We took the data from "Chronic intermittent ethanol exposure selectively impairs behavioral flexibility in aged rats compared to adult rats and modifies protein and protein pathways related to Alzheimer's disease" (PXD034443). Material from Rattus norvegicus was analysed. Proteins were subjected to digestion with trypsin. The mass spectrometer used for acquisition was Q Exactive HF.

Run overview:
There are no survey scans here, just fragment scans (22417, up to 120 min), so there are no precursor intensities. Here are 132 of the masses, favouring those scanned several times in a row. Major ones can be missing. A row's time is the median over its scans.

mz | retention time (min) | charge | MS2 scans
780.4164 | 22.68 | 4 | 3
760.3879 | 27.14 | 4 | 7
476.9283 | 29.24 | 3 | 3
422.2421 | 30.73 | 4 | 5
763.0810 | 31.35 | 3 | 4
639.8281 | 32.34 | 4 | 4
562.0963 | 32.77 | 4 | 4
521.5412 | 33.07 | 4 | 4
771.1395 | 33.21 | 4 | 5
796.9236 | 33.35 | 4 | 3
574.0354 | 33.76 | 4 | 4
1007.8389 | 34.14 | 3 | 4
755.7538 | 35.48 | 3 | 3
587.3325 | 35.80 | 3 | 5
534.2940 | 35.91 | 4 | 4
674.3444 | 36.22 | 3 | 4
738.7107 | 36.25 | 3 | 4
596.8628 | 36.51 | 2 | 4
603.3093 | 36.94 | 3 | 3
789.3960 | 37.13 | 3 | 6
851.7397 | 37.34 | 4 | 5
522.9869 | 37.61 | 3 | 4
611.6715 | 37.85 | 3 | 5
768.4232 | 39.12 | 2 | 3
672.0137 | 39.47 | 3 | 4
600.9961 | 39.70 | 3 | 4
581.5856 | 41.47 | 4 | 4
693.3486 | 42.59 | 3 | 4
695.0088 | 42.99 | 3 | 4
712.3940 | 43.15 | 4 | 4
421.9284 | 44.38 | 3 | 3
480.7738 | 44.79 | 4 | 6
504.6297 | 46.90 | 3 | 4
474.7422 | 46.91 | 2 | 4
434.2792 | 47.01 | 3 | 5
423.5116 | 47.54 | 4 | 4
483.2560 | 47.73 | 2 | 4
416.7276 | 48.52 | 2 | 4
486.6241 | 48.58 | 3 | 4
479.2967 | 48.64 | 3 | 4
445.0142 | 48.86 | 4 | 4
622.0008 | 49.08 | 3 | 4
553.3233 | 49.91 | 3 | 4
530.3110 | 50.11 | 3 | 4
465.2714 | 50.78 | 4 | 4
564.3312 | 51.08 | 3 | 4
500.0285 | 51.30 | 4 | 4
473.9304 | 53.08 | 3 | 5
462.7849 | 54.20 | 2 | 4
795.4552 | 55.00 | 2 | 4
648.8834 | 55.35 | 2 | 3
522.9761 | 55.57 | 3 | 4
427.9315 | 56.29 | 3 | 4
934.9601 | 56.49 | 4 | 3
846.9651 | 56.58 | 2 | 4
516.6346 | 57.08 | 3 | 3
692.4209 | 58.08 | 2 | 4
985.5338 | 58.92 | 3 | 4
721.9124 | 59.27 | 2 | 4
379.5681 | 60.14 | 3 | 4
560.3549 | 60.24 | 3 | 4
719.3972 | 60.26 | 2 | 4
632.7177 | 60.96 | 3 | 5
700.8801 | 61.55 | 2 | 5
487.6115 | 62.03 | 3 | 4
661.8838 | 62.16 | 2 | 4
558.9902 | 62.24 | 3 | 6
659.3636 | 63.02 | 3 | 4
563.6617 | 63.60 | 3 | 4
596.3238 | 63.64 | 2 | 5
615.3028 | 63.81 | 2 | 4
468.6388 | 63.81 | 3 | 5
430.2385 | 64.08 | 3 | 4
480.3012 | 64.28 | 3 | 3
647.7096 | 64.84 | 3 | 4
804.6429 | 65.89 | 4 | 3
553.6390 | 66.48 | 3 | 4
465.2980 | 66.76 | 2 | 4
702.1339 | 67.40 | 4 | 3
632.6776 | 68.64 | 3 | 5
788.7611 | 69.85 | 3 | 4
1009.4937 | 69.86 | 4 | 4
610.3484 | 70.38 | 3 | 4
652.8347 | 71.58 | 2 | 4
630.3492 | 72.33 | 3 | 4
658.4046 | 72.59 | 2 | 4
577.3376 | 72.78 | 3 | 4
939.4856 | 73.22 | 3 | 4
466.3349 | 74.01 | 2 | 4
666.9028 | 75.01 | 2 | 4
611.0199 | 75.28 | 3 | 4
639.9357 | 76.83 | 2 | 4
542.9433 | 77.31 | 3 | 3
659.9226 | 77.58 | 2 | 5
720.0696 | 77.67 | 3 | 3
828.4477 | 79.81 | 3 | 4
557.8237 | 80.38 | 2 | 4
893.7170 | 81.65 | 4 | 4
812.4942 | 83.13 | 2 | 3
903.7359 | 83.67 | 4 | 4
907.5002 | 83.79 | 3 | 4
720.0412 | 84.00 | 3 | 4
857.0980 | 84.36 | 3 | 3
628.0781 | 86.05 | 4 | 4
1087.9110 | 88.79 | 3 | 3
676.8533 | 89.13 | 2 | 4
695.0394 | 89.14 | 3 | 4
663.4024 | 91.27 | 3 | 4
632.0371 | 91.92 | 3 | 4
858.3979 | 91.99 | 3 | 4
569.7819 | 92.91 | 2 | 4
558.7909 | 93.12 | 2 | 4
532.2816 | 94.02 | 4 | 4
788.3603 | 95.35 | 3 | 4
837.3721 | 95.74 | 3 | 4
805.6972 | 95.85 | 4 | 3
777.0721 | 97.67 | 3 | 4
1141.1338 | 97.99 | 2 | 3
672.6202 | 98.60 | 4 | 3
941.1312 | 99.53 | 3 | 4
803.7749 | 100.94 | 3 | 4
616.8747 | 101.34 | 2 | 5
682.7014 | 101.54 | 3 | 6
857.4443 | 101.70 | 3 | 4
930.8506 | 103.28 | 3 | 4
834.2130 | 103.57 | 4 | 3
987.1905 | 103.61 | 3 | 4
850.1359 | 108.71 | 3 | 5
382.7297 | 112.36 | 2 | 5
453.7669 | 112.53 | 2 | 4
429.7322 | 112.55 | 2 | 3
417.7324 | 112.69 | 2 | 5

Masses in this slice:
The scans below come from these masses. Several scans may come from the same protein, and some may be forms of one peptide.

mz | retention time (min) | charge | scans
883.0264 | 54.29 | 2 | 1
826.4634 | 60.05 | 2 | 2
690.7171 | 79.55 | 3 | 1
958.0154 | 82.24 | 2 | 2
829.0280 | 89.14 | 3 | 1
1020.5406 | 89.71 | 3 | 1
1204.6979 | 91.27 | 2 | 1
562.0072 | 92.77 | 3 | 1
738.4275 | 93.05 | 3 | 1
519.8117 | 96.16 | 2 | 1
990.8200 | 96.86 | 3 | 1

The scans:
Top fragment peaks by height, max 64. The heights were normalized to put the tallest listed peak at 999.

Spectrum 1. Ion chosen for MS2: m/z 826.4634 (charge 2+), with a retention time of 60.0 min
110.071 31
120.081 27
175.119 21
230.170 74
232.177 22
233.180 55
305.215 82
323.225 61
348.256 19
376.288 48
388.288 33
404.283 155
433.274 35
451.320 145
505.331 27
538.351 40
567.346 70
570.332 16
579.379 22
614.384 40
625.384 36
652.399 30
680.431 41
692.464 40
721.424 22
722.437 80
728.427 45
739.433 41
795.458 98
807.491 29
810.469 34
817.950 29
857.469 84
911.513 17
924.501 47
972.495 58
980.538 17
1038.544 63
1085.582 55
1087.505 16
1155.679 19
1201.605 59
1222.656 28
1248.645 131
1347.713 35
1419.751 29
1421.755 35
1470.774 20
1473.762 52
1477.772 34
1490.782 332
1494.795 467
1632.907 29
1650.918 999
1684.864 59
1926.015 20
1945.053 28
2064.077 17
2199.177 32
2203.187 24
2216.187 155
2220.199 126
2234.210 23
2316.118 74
Candidate sequences:
#1 (+304.21)-VYLDENYK(+304.21)	0.99
Source protein: Inositol polyphosphate-5-phosphatase A (Inpp5a, D3ZZX1)
Peaks accounted for: 305.215: cleaved tag; 376.288: a1; 404.283: b1; 451.320: y1; 567.346: b2; 614.384: y2; 680.431: b3; 728.427: y3; 795.458: b4; 817.950: precursor-NH3++; 857.469: y4; 924.501: b5; 972.495: y5; 1038.544: b6; 1085.582: y6; 1201.605: b7; 1248.645: y7

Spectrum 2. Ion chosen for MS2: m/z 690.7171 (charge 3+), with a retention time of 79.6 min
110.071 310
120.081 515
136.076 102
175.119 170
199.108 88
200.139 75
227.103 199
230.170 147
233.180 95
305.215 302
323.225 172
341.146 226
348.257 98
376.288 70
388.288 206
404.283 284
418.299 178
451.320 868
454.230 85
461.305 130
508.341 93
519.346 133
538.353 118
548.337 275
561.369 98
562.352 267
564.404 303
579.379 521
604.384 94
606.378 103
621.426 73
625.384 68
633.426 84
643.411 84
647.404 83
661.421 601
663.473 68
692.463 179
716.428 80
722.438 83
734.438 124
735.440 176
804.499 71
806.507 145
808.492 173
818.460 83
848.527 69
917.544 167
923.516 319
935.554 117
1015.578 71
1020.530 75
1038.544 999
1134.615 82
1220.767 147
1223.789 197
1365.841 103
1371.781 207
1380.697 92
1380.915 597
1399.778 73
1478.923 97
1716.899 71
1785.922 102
Candidate sequences:
#1 (+304.21)-VGSLFDDPENLQK(+304.21)	0.99
Source protein: Inositol polyphosphate-5-phosphatase A (Inpp5a, D3ZZX1)
Peaks accounted for: 120.081: F immonium; 199.108: internal PE-CO; 227.103: internal PE; 305.215: cleaved tag; 341.146: internal PEN; 376.288: a1; 404.283: b1; 451.320: y1; 454.230: internal PENL; 461.305: b2; 548.337: b3; 561.369: y2-H2O; 562.352: y2-NH3; 579.379: y2; 633.426: a4; 643.411: b4-H2O; 661.421: b4; 692.463: y3; 806.507: y4; 808.492: b5; 917.544: y5-H2O; 923.516: b6; 935.554: y5; 1015.578: y6-NH3; 1020.530: b7-H2O; 1038.544: b7

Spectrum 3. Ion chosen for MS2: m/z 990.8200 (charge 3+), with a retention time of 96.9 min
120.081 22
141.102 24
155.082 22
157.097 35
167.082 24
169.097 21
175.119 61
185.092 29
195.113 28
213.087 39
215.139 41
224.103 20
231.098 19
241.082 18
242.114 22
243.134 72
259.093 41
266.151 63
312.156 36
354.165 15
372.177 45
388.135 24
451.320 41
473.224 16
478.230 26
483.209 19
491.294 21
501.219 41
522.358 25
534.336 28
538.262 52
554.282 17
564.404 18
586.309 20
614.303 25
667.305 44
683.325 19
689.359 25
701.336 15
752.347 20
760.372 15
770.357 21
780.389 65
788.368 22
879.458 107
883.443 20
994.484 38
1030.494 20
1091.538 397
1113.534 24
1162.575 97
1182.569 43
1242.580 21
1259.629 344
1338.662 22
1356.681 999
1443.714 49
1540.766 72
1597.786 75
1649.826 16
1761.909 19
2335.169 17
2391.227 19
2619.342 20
Candidate sequences:
#1 LEEELSSLETELGPSPPAPDVLEFTDR	0.99
Source protein: Vacuolar protein sorting-associated protein 51 homolog (Vps51, A6HZC7)
Peaks accounted for: 120.081: F immonium; 141.102: internal PA-CO; 155.082: internal GP; 157.097: internal PS-CO; 167.082: internal PS-H2O; 169.097: internal PA; 175.119: y1; 185.092: internal PS; 195.113: internal PP; 213.087: internal PD; 215.139: a2; 224.103: internal GPS-H2O; 231.098: internal ET; 241.082: internal EE-H2O; 242.114: internal GPS; 243.134: b2; 259.093: internal EE; 266.151: internal PPA; 312.156: internal PDV; 354.165: b3-H2O; 372.177: b3; 388.135: internal EEE; 473.224: a4; 478.230: internal PPAPD; 483.209: b4-H2O; 501.219: b4; 538.262: y4; 554.282: internal PDVLE; 586.309: a5; 614.303: b5; 667.305: y5; 683.325: b6-H2O; 701.336: b6; 760.372: a7; 770.357: b7-H2O; 780.389: y6; 788.368: b7; 879.458: y7; 883.443: b8-H2O; 994.484: y8; 1030.494: b9; 1091.538: y9; 1113.534: b10-H2O; 1162.575: y10; 1242.580: b11-H2O; 1259.629: y11; 1338.662: y12-H2O; 1356.681: y12; 1443.714: y13; 1540.766: y14; 1597.786: y15

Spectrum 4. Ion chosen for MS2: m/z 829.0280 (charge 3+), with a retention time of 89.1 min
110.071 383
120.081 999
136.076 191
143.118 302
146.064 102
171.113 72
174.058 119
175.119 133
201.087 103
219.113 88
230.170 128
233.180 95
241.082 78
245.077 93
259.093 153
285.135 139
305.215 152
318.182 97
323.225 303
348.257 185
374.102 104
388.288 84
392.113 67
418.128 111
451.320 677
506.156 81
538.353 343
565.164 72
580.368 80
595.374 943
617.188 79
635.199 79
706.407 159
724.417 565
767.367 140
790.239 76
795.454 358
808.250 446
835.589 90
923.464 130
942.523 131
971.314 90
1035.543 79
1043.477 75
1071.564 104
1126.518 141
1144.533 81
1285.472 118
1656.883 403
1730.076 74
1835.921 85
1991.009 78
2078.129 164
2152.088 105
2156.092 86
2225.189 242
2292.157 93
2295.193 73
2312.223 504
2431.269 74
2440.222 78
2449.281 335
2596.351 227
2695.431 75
Candidate sequences:
#1 (+42.01)-MEDM(+15.99)NEYSNIEEFAEGSK(+304.21)	0.99
Source protein: Heterogeneous nuclear ribonucleoprotein D-like (Hnrnpdl, A0A0G2KAZ7)
Peaks accounted for: 120.081: F immonium; 136.076: Y immonium; 146.064: a1; 174.058: b1; 201.087: internal AE; 219.113: internal FA; 241.082: internal EE-H2O; 245.077: internal ED; 259.093: internal EE; 305.215: cleaved tag; 374.102: internal EDM(+15.99)-H2O; 392.113: internal EDM(+15.99); 418.128: b3; 451.320: y1; 506.156: internal EDM(+15.99)N; 538.353: y2; 565.164: b4; 595.374: y3; 706.407: y4-H2O; 724.417: y4; 790.239: b6-H2O; 795.454: y5; 808.250: b6; 942.523: y6; 971.314: b7; 1071.564: y7; 1285.472: b10

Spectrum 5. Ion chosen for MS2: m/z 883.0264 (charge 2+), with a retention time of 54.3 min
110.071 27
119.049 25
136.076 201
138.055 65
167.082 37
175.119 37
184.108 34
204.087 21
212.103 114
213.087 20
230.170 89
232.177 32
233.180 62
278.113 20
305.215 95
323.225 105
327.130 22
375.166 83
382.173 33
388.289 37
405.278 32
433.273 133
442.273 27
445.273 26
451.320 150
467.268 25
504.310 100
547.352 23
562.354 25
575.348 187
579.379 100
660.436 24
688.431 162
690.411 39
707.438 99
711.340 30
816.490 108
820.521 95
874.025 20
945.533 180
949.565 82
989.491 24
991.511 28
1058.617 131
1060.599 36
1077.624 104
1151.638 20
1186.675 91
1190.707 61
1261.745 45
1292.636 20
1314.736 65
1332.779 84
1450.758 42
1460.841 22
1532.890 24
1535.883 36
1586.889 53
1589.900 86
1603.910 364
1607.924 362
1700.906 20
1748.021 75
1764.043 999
Candidate sequences:
#1 (+304.21)-QAAIQELQQK(+304.21)	0.99
Source protein: 5-azacytidine induced gene 1 (Predicted), isoform CRA_a (Cep131, A6HLA8)
Peaks accounted for: 305.215: cleaved tag; 405.278: a1; 433.273: b1; 451.320: y1; 504.310: b2; 547.352: a3; 562.354: y2-NH3; 575.348: b3; 579.379: y2; 660.436: a4; 688.431: b4; 690.411: y3-NH3; 707.438: y3; 816.490: b5; 820.521: y4; 874.025: precursor-H2O++; 945.533: b6; 949.565: y5; 1058.617: b7; 1060.599: y6-NH3; 1077.624: y6; 1186.675: b8; 1190.707: y7; 1261.745: y8; 1314.736: b9; 1332.779: y9

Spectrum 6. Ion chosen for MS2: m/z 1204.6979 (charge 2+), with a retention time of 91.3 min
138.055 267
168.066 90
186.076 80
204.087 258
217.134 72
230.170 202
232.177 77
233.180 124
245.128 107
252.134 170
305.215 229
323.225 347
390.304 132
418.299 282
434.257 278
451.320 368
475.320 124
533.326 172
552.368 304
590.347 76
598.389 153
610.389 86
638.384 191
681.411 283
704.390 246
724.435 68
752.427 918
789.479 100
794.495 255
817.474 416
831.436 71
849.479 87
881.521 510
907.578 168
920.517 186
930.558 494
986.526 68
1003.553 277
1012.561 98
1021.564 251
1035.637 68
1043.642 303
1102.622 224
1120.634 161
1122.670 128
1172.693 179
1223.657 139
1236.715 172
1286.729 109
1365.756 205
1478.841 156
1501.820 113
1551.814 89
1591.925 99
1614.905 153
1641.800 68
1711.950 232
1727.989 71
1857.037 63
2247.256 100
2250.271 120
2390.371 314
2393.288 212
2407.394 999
Candidate sequences:
#1 (+304.21)-EVGNLLLENSQLLETK(+304.21)	0.99
Source protein: C-Jun-amino-terminal kinase-interacting protein 3 (Mapk8ip3, E9PSK7)
Peaks accounted for: 305.215: cleaved tag; 434.257: b1; 451.320: y1; 533.326: b2; 552.368: y2; 590.347: b3; 681.411: y3; 704.390: b4; 789.479: a5; 794.495: y4; 817.474: b5; 907.578: y5; 930.558: b6; 1035.637: y6; 1043.642: b7; 1122.670: y7; 1172.693: b8; 1236.715: y8; 1286.729: b9; 1365.756: y9; 1478.841: y10; 1501.820: b11; 1591.925: y11; 1614.905: b12; 1727.989: b13; 1857.037: b14

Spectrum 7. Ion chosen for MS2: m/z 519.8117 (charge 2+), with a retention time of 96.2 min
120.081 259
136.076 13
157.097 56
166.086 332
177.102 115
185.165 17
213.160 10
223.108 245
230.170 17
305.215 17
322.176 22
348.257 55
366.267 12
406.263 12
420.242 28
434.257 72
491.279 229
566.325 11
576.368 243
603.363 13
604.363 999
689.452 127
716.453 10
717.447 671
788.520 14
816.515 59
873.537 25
Candidate sequences:
#1 (+304.21)-EGLIVGF	0.99
Source protein: Vacuolar protein sorting-associated protein 51 homolog (Vps51, A6HZC7)
Peaks accounted for: 120.081: F immonium; 157.097: internal VG; 166.086: y1; 185.165: internal IV-CO; 213.160: internal IV; 223.108: y2; 305.215: cleaved tag; 322.176: y3; 406.263: a1; 434.257: b1; 491.279: b2; 576.368: a3; 604.363: b3; 689.452: a4; 717.447: b4; 788.520: a5; 816.515: b5; 873.537: b6

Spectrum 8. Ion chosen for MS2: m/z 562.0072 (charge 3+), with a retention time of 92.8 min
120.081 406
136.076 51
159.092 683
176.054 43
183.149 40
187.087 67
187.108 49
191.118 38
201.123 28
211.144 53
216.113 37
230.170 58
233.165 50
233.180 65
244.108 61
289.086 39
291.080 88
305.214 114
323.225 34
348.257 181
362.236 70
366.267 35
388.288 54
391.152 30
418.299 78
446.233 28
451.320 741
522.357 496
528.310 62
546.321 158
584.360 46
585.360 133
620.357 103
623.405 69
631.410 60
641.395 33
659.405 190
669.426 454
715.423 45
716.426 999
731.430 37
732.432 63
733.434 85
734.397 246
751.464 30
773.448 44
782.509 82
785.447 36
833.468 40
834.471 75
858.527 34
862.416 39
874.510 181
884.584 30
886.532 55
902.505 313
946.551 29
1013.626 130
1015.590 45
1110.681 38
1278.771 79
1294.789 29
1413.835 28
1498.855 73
Candidate sequences:
#1 (+304.21)-GPSLGWLFAK(+304.21)	0.99
Source protein: Kalirin (Kalrn, A0A8I6AUW1)
Peaks accounted for: 120.081: F immonium; 159.092: W immonium; 201.123: internal SL; 216.113: internal GW-CO; 244.108: internal GW; 305.214: cleaved tag; 362.236: b1; 451.320: y1; 522.357: y2; 528.310: b3-H2O; 546.321: b3; 631.410: a4; 641.395: b4-H2O; 659.405: b4; 669.426: y3; 716.426: b5; 782.509: y4; 874.510: a6; 902.505: b6; 1015.590: b7

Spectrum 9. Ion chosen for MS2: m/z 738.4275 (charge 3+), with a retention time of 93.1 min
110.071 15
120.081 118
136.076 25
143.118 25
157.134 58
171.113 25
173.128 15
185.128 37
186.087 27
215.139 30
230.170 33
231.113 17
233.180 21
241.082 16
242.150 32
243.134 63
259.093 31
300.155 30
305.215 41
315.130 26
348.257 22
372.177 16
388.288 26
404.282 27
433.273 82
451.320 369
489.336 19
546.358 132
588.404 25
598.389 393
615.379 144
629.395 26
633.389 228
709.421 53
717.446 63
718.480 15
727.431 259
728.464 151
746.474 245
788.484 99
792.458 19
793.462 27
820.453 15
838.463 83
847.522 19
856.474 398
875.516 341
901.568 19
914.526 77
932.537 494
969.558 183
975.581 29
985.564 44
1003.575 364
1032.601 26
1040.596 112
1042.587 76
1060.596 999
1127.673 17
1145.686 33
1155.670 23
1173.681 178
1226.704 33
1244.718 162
Candidate sequences:
#1 (+304.21)-QLSLEGAGLAIEEFK(+304.21)	0.99
Source protein: Synergin gamma (Synrg, Q9JKC9)
Peaks accounted for: 120.081: F immonium; 143.118: internal GL-CO; 157.134: internal LA-CO; 171.113: internal GL; 185.128: internal LA; 186.087: internal GAG; 215.139: internal LE-CO; 241.082: internal EE-H2O; 242.150: internal AGL; 243.134: internal LE; 259.093: internal EE; 300.155: internal LEG; 305.215: cleaved tag; 315.130: internal EGAG; 372.177: internal IEE; 433.273: b1; 451.320: y1; 546.358: b2; 598.389: y2; 615.379: b3-H2O; 633.389: b3; 709.421: y3-H2O; 718.480: a4; 727.431: y3; 728.464: b4-H2O; 746.474: b4; 838.463: y4-H2O; 847.522: a5; 856.474: y4; 875.516: b5; 914.526: b6-H2O; 932.537: b6; 969.558: y5; 975.581: a7; 985.564: b7-H2O; 1003.575: b7; 1032.601: a8; 1040.596: y6; 1042.587: b8-H2O; 1060.596: b8; 1145.686: a9; 1155.670: b9-H2O; 1173.681: b9; 1226.704: b10-H2O; 1244.718: b10

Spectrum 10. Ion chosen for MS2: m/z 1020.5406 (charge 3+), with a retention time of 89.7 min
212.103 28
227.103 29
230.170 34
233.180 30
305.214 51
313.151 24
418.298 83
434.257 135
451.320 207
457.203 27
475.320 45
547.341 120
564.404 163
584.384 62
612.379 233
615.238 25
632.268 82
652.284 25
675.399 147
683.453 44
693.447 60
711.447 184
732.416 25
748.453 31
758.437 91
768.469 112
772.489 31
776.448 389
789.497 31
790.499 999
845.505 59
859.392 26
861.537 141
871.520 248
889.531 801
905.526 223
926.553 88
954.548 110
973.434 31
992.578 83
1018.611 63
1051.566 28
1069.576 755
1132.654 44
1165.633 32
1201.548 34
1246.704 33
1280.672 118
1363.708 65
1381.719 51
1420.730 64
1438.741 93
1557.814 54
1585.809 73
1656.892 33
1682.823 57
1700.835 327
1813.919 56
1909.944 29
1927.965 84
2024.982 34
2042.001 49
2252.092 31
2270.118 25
Candidate sequences:
#1 (+304.21)-IGHVGWDPNTGFDLNNLDPELK(+304.21)	0.99
Source protein: Actin nucleation-promoting factor WASL (Wasl, O08816)
Peaks accounted for: 212.103: internal PN; 227.103: internal PE; 305.214: cleaved tag; 313.151: internal PNT; 418.298: b1; 451.320: y1; 457.203: internal DLNN; 475.320: b2; 564.404: y2; 584.384: a3; 612.379: b3; 632.268: internal PNTGFD; 683.453: a4; 693.447: y3; 711.447: b4; 768.469: b5; 772.489: y4-H2O; 790.499: y4; 905.526: y5; 926.553: a6; 954.548: b6; 1018.611: y6; 1051.566: b7-H2O; 1069.576: b7; 1132.654: y7; 1246.704: y8; 1280.672: b9; 1363.708: b10-H2O; 1381.719: b10; 1420.730: b11-H2O; 1438.741: b11; 1557.814: a12; 1585.809: b12; 1682.823: b13-H2O; 1700.835: b13; 1813.919: b14; 1909.944: b15-H2O; 1927.965: b15; 2024.982: b16-NH3; 2042.001: b16; 2252.092: b18-H2O; 2270.118: b18

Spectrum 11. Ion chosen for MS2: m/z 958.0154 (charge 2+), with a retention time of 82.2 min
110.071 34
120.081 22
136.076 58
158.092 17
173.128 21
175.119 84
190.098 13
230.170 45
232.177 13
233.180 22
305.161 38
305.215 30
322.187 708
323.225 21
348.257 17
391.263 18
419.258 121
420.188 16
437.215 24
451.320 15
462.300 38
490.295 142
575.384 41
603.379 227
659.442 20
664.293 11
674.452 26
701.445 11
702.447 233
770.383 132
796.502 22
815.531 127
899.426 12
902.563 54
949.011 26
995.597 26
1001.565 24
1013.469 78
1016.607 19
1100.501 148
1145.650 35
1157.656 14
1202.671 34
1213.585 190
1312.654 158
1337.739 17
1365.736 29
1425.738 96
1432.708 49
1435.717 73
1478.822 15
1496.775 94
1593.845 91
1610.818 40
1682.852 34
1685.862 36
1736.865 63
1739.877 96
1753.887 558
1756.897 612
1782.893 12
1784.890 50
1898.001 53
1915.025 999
Candidate sequences:
#1 (+304.21)-NALVLSGGEGYIDFR	0.99
Source protein: C-Jun-amino-terminal kinase-interacting protein 3 (Mapk8ip3, E9PSK7)
Peaks accounted for: 120.081: F immonium; 136.076: Y immonium; 158.092: y1-NH3; 175.119: y1; 305.161: y2-NH3; 305.215: cleaved tag; 322.187: y2; 391.263: a1; 419.258: b1; 420.188: y3-NH3; 437.215: y3; 462.300: a2; 490.295: b2; 575.384: a3; 603.379: b3; 674.452: a4; 702.447: b4; 770.383: y6; 815.531: b5; 899.426: y7; 902.563: b6; 949.011: precursor-H2O++; 1013.469: y9; 1016.607: b8; 1100.501: y10; 1145.650: b9; 1202.671: b10; 1213.585: y11; 1312.654: y12; 1337.739: a11; 1365.736: b11; 1425.738: y13; 1478.822: b12; 1496.775: y14; 1593.845: b13; 1915.025: precursor

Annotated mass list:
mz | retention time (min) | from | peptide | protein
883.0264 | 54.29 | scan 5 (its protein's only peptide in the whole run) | (+304.21)-QAAIQELQQK(+304.21) | Cep131 (rests on one peptide)
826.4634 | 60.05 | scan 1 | (+304.21)-VYLDENYK(+304.21) | Inpp5a
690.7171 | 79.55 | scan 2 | (+304.21)-VGSLFDDPENLQK(+304.21) | Inpp5a
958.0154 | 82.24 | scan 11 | (+304.21)-NALVLSGGEGYIDFR | Mapk8ip3
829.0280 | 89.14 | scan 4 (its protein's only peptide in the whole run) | (+42.01)-MEDM(+15.99)NEYSNIEEFAEGSK(+304.21) | Hnrnpdl (rests on one peptide)
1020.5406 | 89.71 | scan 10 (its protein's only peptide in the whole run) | (+304.21)-IGHVGWDPNTGFDLNNLDPELK(+304.21) | Wasl (rests on one peptide)
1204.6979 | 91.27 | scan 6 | (+304.21)-EVGNLLLENSQLLETK(+304.21) | Mapk8ip3
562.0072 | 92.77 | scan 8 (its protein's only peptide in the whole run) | (+304.21)-GPSLGWLFAK(+304.21) | Kalrn (rests on one peptide)
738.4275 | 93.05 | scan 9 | (+304.21)-QLSLEGAGLAIEEFK(+304.21) | Synrg
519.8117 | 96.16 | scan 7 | (+304.21)-EGLIVGF | Vps51
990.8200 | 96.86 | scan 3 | LEEELSSLETELGPSPPAPDVLEFTDR | Vps51

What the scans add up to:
- Scans 1 and 2: 2 peptides of Inositol polyphosphate-5-phosphatase A (Inpp5a, D3ZZX1). These scans cover residues 19-31 and 89-96 of its 412 residues.
- Scans 3 and 7: 2 peptides of Vacuolar protein sorting-associated protein 51 homolog (Vps51, A6HZC7). These scans cover residues 280-306 and 491-497 of its 782 residues.
- Scans 6 and 11: 2 peptides of C-Jun-amino-terminal kinase-interacting protein 3 (Mapk8ip3, E9PSK7). These scans cover residues 414-429 and 1267-1281 of its 1322 residues.